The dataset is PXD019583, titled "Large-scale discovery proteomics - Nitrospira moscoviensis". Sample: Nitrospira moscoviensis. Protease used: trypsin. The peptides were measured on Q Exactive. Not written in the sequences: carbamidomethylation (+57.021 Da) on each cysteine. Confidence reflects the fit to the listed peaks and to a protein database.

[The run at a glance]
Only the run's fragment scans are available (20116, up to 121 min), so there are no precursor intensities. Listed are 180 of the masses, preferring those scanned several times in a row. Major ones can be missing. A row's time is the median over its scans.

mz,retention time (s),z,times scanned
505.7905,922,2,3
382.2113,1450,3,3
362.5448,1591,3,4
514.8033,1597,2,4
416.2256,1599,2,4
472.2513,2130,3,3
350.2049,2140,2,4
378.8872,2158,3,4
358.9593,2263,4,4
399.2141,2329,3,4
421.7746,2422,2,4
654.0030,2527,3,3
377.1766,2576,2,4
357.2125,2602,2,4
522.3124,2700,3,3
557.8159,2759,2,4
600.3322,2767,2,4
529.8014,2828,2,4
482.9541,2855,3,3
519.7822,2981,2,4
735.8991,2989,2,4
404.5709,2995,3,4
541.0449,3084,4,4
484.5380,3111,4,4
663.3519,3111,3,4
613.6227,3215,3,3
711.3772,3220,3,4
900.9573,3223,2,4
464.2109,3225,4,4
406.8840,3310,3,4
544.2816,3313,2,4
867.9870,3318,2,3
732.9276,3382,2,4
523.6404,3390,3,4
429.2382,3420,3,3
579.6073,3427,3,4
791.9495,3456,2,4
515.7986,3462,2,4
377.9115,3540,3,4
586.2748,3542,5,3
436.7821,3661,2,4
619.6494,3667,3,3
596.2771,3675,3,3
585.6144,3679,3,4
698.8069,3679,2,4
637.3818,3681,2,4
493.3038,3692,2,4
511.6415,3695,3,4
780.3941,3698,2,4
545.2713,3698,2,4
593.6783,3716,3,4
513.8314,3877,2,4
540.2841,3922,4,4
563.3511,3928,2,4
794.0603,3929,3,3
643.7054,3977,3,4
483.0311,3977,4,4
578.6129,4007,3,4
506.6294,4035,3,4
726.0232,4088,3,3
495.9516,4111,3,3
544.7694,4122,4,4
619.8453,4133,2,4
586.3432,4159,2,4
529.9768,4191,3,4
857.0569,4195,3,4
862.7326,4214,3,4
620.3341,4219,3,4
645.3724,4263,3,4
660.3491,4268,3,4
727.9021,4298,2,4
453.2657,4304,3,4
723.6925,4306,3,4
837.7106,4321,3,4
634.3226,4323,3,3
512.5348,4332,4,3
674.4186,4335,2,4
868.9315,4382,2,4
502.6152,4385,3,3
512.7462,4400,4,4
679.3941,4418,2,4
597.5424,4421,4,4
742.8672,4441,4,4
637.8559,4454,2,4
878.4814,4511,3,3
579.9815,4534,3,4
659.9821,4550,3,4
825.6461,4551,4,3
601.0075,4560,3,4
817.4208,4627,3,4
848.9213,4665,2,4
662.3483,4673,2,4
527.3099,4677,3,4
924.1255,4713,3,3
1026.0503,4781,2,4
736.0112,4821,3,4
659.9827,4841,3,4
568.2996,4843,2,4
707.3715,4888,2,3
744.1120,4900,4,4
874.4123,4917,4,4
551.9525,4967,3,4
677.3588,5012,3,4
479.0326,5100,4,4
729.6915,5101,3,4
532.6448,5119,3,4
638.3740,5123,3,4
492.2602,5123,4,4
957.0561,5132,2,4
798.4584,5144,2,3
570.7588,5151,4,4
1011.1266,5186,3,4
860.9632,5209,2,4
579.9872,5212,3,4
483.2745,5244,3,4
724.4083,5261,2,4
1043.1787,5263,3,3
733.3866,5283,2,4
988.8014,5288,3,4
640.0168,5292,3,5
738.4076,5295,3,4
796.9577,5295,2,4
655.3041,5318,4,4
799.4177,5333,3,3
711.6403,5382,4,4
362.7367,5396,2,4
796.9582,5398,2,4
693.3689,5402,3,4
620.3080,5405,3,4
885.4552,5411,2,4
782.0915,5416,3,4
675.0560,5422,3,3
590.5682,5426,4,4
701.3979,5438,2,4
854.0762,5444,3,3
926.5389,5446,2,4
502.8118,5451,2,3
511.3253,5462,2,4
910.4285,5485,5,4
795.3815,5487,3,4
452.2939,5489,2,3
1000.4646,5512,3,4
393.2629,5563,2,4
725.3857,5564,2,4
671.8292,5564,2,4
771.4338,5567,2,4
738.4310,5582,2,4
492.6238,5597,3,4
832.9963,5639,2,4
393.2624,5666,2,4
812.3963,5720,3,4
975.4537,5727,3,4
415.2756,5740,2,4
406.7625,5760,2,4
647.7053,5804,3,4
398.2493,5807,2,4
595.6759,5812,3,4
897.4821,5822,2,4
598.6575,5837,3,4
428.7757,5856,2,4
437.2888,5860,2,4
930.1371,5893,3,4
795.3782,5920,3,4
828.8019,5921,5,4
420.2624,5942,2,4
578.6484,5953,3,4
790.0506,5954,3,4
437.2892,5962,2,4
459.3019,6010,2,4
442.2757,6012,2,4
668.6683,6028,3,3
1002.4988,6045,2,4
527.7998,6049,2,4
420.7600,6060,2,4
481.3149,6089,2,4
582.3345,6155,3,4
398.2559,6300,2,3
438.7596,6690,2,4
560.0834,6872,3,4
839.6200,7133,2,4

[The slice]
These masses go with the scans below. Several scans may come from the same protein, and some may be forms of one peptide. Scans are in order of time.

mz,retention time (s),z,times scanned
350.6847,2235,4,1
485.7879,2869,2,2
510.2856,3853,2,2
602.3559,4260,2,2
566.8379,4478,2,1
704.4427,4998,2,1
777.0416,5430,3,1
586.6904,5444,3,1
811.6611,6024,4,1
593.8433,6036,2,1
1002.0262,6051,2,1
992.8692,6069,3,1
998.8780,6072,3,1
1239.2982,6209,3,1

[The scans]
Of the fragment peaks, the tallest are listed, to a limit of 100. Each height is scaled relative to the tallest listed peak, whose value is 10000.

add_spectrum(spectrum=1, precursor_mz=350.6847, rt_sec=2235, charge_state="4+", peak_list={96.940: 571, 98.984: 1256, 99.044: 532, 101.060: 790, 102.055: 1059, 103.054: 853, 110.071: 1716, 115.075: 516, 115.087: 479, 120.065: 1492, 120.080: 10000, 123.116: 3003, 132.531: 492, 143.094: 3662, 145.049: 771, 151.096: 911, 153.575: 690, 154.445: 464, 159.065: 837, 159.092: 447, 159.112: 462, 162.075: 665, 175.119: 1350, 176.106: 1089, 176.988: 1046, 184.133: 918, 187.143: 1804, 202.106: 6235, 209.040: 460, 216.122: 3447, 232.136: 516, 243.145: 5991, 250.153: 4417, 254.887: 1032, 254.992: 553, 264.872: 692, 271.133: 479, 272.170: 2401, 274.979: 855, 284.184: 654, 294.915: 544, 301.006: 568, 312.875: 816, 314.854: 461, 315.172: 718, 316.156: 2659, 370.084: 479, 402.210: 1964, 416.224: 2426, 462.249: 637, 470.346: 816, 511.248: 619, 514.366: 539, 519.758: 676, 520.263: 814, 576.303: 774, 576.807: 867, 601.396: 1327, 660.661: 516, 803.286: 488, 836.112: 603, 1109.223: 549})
Proposed peptide: FTLDRFPNHPR - almost certain, 99%
What each peak is: {"120.080": "imm. F", "272.170": "y2", "110.071": "imm. H", "175.119": "y1", "576.807": "y9^2+ iso1", "520.263": "y8^2+ iso1", "576.303": "y9^2+", "519.758": "y8^2+", "462.249": "y7^2+", "511.248": "y8-NH3^2+"}

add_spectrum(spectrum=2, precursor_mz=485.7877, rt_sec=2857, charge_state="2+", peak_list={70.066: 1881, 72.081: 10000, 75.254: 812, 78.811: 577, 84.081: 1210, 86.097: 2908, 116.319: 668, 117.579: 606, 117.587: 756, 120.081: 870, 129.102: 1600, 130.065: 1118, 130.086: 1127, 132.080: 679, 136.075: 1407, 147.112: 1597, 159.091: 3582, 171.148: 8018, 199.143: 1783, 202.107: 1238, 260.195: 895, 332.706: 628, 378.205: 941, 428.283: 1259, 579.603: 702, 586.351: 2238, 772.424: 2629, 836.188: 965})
Proposed peptide: VVWTGPALK - almost certain, 99%
What each peak is: {"72.081": "imm. V", "171.148": "a2", "159.091": "imm. W", "86.097": "imm. L/I", "772.424": "y7", "586.351": "y6", "70.066": "imm. P", "199.143": "b2", "129.102": "y1-H2O", "147.112": "y1", "428.283": "y4", "84.081": "imm. K-NH3", "130.086": "y1-NH3", "378.205": "y7-NH3^2+", "260.195": "y2"}

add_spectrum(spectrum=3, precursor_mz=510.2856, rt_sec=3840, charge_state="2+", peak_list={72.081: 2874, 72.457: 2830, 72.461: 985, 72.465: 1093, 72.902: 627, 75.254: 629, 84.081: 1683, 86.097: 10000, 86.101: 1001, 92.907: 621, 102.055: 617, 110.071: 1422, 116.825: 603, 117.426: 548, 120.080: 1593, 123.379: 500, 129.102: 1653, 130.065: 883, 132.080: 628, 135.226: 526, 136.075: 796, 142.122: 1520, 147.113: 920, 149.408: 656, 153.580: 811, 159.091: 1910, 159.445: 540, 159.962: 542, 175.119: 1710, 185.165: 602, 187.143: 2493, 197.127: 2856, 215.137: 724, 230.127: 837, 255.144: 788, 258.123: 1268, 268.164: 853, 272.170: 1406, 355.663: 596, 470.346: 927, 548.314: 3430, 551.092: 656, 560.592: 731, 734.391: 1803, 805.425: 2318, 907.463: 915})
Proposed peptide: LTAWYLPR - almost certain, 99%
What each peak is: {"86.097": "imm. L/I", "548.314": "y4", "197.127": "b2-H2O", "187.143": "a2", "805.425": "y6", "159.091": "imm. W", "734.391": "y5", "175.119": "y1", "272.170": "y2", "258.123": "AW internal", "268.164": "b3-H2O", "230.127": "AW-CO internal", "136.075": "imm. Y", "255.144": "y2-NH3", "215.137": "b2"}

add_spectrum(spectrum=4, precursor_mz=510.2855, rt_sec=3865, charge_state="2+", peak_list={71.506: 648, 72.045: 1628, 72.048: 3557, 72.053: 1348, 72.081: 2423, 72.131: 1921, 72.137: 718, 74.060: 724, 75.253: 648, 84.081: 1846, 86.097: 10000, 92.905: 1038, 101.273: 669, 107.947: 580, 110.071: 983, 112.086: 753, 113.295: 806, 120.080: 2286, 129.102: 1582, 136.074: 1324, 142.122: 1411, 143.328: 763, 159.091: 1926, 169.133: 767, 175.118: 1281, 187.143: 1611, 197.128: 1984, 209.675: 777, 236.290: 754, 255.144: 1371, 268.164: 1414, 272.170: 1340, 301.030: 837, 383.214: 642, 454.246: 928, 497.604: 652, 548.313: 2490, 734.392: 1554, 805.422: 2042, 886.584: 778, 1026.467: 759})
Same precursor as scan 3 and at about the same time. Recurring here: scan 3's y1, y2, y4, y5 and y6.
Proposed peptide: LTAWYLPR - almost certain, 99%
What each peak is: {"86.097": "imm. L/I", "548.313": "y4", "805.422": "y6", "197.128": "b2-H2O", "159.091": "imm. W", "187.143": "a2", "734.392": "y5", "268.164": "b3-H2O", "255.144": "y2-NH3", "272.170": "y2", "136.074": "imm. Y", "175.118": "y1", "454.246": "b4-H2O", "112.086": "imm. R-NH3", "74.060": "imm. T"}

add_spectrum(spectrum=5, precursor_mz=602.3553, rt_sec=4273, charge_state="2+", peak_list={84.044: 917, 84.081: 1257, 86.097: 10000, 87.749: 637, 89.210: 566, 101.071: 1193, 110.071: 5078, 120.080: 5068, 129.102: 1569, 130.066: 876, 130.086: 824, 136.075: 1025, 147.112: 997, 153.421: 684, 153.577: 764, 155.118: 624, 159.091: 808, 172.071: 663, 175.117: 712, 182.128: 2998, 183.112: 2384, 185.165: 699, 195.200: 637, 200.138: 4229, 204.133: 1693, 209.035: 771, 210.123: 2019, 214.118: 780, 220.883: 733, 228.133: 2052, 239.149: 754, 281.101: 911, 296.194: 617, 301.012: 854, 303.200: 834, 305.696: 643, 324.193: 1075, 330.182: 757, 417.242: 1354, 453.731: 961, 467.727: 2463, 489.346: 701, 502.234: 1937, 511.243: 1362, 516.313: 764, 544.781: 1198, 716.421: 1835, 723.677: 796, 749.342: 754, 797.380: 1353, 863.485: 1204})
Proposed peptide: QVIFSLVNVGK - almost certain, 99%
What each peak is: {"86.097": "imm. L/I", "120.080": "imm. F", "200.138": "a2", "228.133": "b2", "210.123": "b2-H2O", "716.421": "y7", "204.133": "y2", "129.102": "y1-H2O", "417.242": "y4", "84.081": "imm. K-NH3", "863.485": "y8", "101.071": "a1", "324.193": "b3-NH3", "147.112": "y1", "84.044": "imm. Q-NH3", "303.200": "y3", "130.086": "y1-NH3", "214.118": "VN internal", "516.313": "y5"}

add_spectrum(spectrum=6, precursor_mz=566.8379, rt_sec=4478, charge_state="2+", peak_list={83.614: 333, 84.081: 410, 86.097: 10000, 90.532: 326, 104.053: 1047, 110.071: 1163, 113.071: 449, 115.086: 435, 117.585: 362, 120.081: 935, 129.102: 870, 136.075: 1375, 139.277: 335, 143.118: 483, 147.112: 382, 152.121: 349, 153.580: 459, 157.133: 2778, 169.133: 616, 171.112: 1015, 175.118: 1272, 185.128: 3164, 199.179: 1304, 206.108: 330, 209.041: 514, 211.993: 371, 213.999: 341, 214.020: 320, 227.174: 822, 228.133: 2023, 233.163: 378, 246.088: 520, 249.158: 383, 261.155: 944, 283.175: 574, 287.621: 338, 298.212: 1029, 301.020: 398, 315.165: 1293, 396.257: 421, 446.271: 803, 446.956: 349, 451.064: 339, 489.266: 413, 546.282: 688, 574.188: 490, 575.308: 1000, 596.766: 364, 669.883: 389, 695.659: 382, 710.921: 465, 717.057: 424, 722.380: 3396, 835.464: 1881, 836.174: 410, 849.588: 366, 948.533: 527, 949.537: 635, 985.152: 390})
Proposed peptide: ALLLFETVAR - almost certain, 99%
What each peak is: {"86.097": "imm. L/I", "722.380": "y6", "185.128": "b2", "157.133": "a2", "835.464": "y7", "199.179": "LL-CO internal", "175.118": "y1", "298.212": "b3", "171.112": "VA internal", "575.308": "y5", "120.081": "imm. F", "227.174": "LL internal", "446.271": "y4", "143.118": "VA-CO internal"}

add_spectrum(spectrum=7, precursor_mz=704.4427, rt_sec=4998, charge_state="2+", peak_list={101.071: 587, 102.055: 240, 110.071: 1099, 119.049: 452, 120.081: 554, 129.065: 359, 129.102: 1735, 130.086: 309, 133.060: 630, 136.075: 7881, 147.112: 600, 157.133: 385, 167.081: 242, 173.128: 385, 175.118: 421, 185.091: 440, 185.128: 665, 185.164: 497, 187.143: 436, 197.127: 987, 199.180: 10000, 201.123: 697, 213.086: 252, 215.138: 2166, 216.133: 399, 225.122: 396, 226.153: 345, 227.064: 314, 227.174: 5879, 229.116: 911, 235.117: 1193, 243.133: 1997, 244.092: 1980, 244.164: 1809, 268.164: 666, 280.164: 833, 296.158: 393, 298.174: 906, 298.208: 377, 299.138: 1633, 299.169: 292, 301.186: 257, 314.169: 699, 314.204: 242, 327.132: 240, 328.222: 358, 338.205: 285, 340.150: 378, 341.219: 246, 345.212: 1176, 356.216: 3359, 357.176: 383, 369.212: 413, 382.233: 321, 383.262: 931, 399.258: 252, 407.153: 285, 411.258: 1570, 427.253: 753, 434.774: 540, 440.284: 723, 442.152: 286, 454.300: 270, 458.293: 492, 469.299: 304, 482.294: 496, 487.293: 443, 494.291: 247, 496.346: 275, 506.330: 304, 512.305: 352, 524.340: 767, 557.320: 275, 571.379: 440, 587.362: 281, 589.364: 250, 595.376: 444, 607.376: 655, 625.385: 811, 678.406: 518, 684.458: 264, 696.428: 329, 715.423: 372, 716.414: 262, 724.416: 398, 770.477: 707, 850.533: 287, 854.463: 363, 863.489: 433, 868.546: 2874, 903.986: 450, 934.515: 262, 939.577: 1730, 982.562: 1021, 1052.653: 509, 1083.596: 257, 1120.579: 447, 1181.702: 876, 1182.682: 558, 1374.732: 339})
Proposed peptide: LIEIAPSLILTPK - almost certain, 99%
What each peak is: {"199.180": "a2", "227.174": "b2", "356.216": "b3", "868.546": "y8", "244.164": "y2", "129.102": "y1-H2O", "939.577": "y9", "411.258": "PSLI internal", "345.212": "y3", "298.174": "PSL internal", "1181.702": "y11", "280.164": "PSL-H2O internal", "625.385": "PSLILT internal", "524.340": "PSLIL internal", "427.253": "IEIA internal", "440.284": "y4-H2O", "314.169": "EIA internal", "147.112": "y1", "434.774": "y8^2+", "1052.653": "y10", "458.293": "y4", "571.379": "y5", "369.212": "IAPS internal", "724.416": "b7", "296.158": "EIA-H2O internal", "328.222": "a3", "226.153": "y2-H2O", "696.428": "a7", "130.086": "y1-NH3", "469.299": "b4", "850.533": "y8-H2O", "338.205": "b3-H2O", "684.458": "y6", "314.204": "SLI internal", "102.055": "imm. E"}

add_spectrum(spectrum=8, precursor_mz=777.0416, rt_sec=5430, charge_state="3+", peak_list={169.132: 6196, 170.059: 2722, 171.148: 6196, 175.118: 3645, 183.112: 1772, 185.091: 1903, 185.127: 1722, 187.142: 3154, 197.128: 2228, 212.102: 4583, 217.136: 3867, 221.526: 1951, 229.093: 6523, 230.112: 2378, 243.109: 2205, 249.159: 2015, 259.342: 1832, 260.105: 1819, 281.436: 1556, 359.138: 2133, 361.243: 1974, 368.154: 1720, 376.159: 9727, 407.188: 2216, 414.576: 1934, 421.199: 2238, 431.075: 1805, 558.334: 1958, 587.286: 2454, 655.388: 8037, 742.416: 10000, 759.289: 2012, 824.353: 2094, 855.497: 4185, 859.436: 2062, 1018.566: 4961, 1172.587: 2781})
Proposed peptide: NNFM(ox)PCTGTVTAYLSPGGIGVR selected as M+1 - highly likely, 90%
What each peak is: {"742.416": "y8", "376.159": "b3", "655.388": "y7", "229.093": "b2", "1018.566": "y10", "212.102": "PGG internal", "855.497": "y9", "175.118": "y1", "359.138": "b3-NH3", "558.334": "y6", "185.091": "SP internal"}

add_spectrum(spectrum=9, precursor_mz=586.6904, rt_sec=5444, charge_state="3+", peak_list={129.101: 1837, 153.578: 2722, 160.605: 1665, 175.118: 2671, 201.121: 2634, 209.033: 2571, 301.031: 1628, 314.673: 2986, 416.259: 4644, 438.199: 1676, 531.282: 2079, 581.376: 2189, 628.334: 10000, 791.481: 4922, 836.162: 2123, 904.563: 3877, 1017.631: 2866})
Proposed peptide: DIPRPIVLLLPDAAVR - highly likely, 90%
What each peak is: {"628.334": "y6", "791.481": "b7", "416.259": "y4", "904.563": "b8", "314.673": "y6^2+", "1017.631": "b9", "175.118": "y1", "201.121": "a2", "581.376": "y11-H2O^2+", "531.282": "y5"}

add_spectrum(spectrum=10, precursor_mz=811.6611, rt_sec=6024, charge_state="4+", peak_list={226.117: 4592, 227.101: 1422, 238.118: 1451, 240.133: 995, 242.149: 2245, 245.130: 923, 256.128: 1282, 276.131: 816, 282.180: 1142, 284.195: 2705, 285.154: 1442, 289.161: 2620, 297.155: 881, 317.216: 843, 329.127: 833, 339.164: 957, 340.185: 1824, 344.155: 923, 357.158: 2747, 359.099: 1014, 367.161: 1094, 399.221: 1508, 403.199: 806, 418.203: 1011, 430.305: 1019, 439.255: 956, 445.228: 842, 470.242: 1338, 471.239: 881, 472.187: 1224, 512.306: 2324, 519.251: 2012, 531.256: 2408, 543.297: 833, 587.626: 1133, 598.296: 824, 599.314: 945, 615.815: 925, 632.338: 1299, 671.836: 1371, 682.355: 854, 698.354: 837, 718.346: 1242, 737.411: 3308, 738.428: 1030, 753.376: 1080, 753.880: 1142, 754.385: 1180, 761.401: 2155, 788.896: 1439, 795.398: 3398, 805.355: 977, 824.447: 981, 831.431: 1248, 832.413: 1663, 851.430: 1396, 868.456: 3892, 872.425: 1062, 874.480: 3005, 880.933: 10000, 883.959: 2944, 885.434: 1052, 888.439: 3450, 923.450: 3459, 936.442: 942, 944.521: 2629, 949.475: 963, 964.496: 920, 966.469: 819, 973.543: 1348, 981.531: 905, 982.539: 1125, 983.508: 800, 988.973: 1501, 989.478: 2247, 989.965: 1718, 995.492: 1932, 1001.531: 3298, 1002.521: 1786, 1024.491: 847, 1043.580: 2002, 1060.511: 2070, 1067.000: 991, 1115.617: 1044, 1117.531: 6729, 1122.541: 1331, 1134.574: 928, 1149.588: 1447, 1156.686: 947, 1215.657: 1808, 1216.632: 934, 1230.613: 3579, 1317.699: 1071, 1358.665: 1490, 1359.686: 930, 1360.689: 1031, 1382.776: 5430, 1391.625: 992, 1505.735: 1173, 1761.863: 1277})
Proposed peptide: LGLLDPQMIQGVSEPSAFQIGHQYLTENR selected as M+2 - almost certain, 99%
What each peak is: {"880.933": "y15^2+", "1117.531": "y9", "868.456": "b8", "1230.613": "y10", "923.450": "y7", "795.398": "y6", "737.411": "b7", "357.158": "PQM internal", "284.195": "b3", "289.161": "y2", "531.256": "PSAFQ internal", "512.306": "b5", "989.478": "y17^2+ iso1", "1060.511": "y8", "519.251": "y4", "832.413": "y14^2+", "399.221": "GLLD internal", "988.973": "y17^2+", "1358.665": "y11", "238.118": "PSA-H2O internal", "1149.588": "b11-NH3", "285.154": "QGV internal", "788.896": "y13^2+", "851.430": "b8-NH3", "470.242": "PQMI internal", "1122.541": "y20-NH3^2+", "632.338": "y5", "256.128": "PSA internal", "472.187": "DPQM internal", "754.385": "y12^2+ iso2", "1505.735": "y12", "753.880": "y12^2+ iso1", "587.626": "y15^3+", "982.539": "b9 iso1", "753.376": "y12^2+", "872.425": "y15-NH3^2+", "418.203": "y3", "439.255": "LLDP internal", "936.442": "y16-H2O^2+", "615.815": "y10^2+", "981.531": "b9", "598.296": "PQMIQ internal", "403.199": "PSAF internal"}

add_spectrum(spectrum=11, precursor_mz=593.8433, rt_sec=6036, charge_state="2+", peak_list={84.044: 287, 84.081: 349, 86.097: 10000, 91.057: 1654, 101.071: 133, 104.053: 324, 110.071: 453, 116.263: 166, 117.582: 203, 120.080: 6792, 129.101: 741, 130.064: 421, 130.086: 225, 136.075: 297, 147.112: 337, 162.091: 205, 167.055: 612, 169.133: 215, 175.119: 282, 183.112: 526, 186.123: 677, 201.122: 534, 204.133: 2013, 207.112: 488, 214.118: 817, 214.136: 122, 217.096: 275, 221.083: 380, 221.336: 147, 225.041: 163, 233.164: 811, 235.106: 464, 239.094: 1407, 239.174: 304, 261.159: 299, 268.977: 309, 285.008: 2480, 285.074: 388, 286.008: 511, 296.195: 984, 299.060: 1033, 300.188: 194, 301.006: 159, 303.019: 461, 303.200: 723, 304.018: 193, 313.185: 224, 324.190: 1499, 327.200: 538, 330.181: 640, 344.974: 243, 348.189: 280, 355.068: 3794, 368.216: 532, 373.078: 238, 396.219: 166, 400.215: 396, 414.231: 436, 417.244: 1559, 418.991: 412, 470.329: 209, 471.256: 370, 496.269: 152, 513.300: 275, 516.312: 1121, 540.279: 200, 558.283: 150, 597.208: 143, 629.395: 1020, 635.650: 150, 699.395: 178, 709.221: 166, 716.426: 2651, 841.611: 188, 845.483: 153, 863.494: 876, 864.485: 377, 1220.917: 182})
Relative to scan 5, the neutral mass is about 17.02 Da lighter. The peaks in common include scan 5's y1, y2, y3, y4, y5, y7 and y8.
Proposed peptide: (pyro)-QVIFSLVNVGK - almost certain, 99%
What each peak is: {"86.097": "imm. L/I", "120.080": "imm. F", "716.426": "y7", "204.133": "y2", "417.244": "y4", "324.190": "b3", "516.312": "y5", "629.395": "y6", "296.195": "a3", "863.494": "y8", "214.118": "VN internal", "233.164": "IF-CO internal", "129.101": "y1-H2O", "303.200": "y3", "186.123": "y2-H2O", "330.181": "IFS-H2O internal", "327.200": "LVN internal", "201.122": "SL internal", "183.112": "a2", "207.112": "FS-CO internal", "235.106": "FS internal", "414.231": "SLVN internal", "400.215": "y4-NH3", "471.256": "b4", "84.081": "imm. K-NH3", "147.112": "y1", "261.159": "IF internal", "84.044": "a1", "348.189": "IFS internal", "217.096": "FS-H2O internal", "130.086": "y1-NH3", "313.185": "VNV internal", "540.279": "b5-H2O", "300.188": "SLV internal", "699.395": "y7-NH3", "845.483": "y8-H2O", "101.071": "imm. Q"}

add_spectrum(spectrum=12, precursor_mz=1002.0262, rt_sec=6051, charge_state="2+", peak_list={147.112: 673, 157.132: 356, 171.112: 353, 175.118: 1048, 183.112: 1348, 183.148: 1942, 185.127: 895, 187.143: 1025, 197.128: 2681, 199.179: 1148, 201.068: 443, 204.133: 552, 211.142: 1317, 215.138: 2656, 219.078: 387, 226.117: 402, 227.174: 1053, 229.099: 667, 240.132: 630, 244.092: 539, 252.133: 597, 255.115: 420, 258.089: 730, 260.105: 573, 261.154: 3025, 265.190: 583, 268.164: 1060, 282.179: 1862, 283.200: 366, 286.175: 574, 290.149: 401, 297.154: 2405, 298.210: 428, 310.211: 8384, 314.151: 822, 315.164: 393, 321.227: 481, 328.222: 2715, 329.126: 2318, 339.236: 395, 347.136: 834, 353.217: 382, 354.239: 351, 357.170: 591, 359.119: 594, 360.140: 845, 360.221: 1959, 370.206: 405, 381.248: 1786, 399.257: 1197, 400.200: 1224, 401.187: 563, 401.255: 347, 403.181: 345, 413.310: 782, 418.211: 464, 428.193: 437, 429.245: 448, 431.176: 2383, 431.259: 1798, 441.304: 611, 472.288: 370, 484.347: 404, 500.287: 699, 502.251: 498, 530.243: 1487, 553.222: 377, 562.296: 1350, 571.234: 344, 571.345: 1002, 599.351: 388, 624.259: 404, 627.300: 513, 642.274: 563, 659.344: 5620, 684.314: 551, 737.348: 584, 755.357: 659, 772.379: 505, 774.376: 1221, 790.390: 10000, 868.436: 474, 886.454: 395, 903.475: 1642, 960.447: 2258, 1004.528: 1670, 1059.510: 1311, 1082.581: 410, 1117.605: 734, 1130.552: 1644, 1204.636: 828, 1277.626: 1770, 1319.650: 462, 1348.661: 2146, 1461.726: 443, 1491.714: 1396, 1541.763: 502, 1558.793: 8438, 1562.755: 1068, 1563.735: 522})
Proposed peptide: LTLLAGDDSLTLPMMAVGGK - almost certain, 99%
What each peak is: {"790.390": "y8", "310.211": "b3-H2O", "261.154": "y3", "328.222": "b3", "197.128": "b2-H2O", "215.138": "b2", "431.176": "DDSL internal", "360.221": "y4", "431.259": "y5", "1004.528": "y10", "903.475": "y9", "530.243": "PMMAV internal", "1491.714": "y15", "562.296": "y6", "399.257": "TLLA internal", "1562.755": "y16", "187.143": "a2", "360.140": "PMM internal", "1204.636": "y12", "413.310": "a4", "1117.605": "y11", "147.112": "y1", "441.304": "b4", "359.119": "AGDD internal", "737.348": "y15-H2O^2+", "204.133": "y2", "244.092": "AGD internal", "868.436": "b9-H2O", "298.210": "LLA internal", "886.454": "b9"}
Probable second peptide in the scan: AGMSVPIAFAVWDGANIER, 2+, precursor 1002.50. Ions: y1 175.118, b3 260.105, b4 347.136, y6 659.344, y8 960.447, y9 1059.510, y10 1130.552, y11 1277.626, y12 1348.661, y14 1558.793

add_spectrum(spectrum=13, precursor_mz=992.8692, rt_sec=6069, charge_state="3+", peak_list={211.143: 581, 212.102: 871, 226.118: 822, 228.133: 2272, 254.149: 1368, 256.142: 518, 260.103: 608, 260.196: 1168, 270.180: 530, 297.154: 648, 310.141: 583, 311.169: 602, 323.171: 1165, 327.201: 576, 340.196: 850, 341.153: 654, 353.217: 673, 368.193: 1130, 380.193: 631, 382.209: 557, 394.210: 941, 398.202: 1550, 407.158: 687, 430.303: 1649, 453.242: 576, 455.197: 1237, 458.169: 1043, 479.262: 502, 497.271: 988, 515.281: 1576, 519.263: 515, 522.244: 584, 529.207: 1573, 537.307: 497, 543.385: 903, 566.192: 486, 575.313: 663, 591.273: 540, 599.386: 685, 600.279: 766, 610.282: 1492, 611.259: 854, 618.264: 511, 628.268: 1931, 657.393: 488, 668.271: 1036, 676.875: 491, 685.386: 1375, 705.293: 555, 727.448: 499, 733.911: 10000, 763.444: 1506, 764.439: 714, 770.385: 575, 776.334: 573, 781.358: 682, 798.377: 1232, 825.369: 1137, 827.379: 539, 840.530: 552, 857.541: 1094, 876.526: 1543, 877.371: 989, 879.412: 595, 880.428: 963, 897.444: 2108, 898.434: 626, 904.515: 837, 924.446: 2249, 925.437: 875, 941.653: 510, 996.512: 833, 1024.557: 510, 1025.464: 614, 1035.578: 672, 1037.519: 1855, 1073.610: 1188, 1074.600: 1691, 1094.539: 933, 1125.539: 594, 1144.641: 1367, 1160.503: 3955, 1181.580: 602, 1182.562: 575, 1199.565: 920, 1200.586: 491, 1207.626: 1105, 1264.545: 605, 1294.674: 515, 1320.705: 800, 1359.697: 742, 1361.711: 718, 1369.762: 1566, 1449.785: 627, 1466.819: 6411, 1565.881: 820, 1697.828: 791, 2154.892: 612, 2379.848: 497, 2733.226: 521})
Proposed peptide: VQSTVPDMNAVGLVVPPQATDSQVIGLLK - highly likely, 90%
What each peak is: {"733.911": "y14^2+", "1466.819": "y14", "228.133": "b2", "430.303": "y4", "515.281": "b5", "529.207": "PDMNA internal", "1369.762": "y13", "398.202": "b4-H2O", "610.282": "PPQATD internal", "685.386": "y13^2+", "1144.641": "y11", "1073.610": "y10", "260.196": "y2", "323.171": "PPQ internal", "857.541": "y8", "458.169": "PDMN internal", "497.271": "b5-H2O", "394.210": "PPQA internal", "1199.565": "b12", "543.385": "y5", "1565.881": "y15", "297.154": "b3-H2O", "1449.785": "y14-NH3", "1025.464": "b10-H2O", "270.180": "VGL internal", "537.307": "y10^2+", "676.875": "y13-NH3^2+"}

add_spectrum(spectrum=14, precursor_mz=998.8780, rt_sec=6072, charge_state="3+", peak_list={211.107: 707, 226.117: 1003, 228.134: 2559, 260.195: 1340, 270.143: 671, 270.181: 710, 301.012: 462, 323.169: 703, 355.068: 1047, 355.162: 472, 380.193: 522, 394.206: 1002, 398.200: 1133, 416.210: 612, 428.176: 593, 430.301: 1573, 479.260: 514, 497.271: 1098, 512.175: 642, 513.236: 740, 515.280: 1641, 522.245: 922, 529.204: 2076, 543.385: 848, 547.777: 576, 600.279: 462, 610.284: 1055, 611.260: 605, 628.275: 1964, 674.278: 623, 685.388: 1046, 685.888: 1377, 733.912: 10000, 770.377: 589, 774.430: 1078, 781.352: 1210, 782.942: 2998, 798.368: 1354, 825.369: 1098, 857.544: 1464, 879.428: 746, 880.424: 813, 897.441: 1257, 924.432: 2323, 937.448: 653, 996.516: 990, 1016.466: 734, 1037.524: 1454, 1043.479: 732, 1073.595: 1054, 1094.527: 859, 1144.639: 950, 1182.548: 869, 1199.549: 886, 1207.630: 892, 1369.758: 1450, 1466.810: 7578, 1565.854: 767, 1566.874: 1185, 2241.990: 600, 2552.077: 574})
Proposed peptide: VQSTVPDM(ox)NAVGLVVPPQATDSQVIGLLK selected as M+2 - highly likely, 85% or VQSTVPDM(ox)N(deam)AVGLVVPPQATDSQVIGLLK selected as M+1 - less likely, 5%
What each peak is for the leading candidate: {"733.912": "y14^2+", "1466.810": "y14", "228.134": "b2", "924.432": "b9-CH4SO", "515.280": "b5", "430.301": "y4", "857.544": "y8", "1369.758": "y13", "685.888": "y13^2+ iso1", "260.195": "y2", "398.200": "b4-H2O", "497.271": "b5-H2O", "774.430": "y15-H2O^2+", "610.284": "PPQATD internal", "685.388": "y13^2+", "226.117": "PQ internal", "394.206": "PPQA internal", "1144.639": "y11", "543.385": "y5", "270.181": "VGL internal", "211.107": "b2-NH3", "323.169": "PPQ internal", "416.210": "b4"}

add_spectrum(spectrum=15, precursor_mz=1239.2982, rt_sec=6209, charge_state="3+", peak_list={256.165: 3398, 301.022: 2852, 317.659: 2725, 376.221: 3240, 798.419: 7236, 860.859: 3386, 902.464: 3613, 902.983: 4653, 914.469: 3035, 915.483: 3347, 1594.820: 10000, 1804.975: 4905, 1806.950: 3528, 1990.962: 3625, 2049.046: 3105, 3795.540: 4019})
Proposed peptide: LAAADLDMILLATCTGDYPLPATACLVQHQLGATK selected as M+3 - about even, 60%
What each peak is: {"1594.820": "y15", "1804.975": "y17", "902.983": "y17^2+", "256.165": "b3", "376.221": "y4", "914.469": "b9"}

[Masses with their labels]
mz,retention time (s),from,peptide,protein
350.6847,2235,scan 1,FTLDRFPNHPR,Uncharacterized protein (A0A0K2GG03)
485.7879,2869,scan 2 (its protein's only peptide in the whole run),VVWTGPALK,Plasmid stabilization system (A0A0K2G9X1) (rests on one peptide)
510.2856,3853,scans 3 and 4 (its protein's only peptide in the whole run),LTAWYLPR,Outer membrane protein beta-barrel domain-containing protein (A0A0K2G6S3) (rests on one peptide)
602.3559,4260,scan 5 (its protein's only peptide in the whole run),QVIFSLVNVGK,yjjK (rests on one peptide)
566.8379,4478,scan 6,ALLLFETVAR,Uncharacterized protein (A0A0K2GG03)
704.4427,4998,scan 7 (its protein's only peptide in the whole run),LIEIAPSLILTPK,pycA (rests on one peptide)
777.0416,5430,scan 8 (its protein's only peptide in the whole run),NNFM(ox)PCTGTVTAYLSPGGIGVR selected as M+1,pycA (rests on one peptide)
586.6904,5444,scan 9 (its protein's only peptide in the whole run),DIPRPIVLLLPDAAVR,GspL cytoplasmic actin-ATPase-like domain-containing protein (A0A0K2GFL8) (rests on one peptide)
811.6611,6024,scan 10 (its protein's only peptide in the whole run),LGLLDPQMIQGVSEPSAFQIGHQYLTENR selected as M+2,SWIM-type domain-containing protein (A0A0K2G7W1) (rests on one peptide)
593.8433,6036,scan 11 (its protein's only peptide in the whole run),(pyro)-QVIFSLVNVGK,yjjK (rests on one peptide)
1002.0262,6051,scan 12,LTLLAGDDSLTLPMMAVGGK,dapA
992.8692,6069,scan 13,VQSTVPDMNAVGLVVPPQATDSQVIGLLK,Uncharacterized protein (A0A0K2G9C6)
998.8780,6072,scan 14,VQSTVPDM(ox)NAVGLVVPPQATDSQVIGLLK selected as M+2,Uncharacterized protein (A0A0K2G9C6)
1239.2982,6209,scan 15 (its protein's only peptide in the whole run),LAAADLDMILLATCTGDYPLPATACLVQHQLGATK selected as M+3 (uncertain),"fabH, if the peptide is right (rests on one peptide)"

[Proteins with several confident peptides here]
- Scans 1 and 6: 2 peptides of Uncharacterized protein (NITMOv2_3392, A0A0K2GG03). These scans cover residues 70-90 of its 213 residues.
- Scans 7 and 8: 2 peptides of Pyruvate carboxylase, subunit A (pycA, A0A0K2GAB2). These scans cover residues 262-274 and 370-391 of its 497 residues.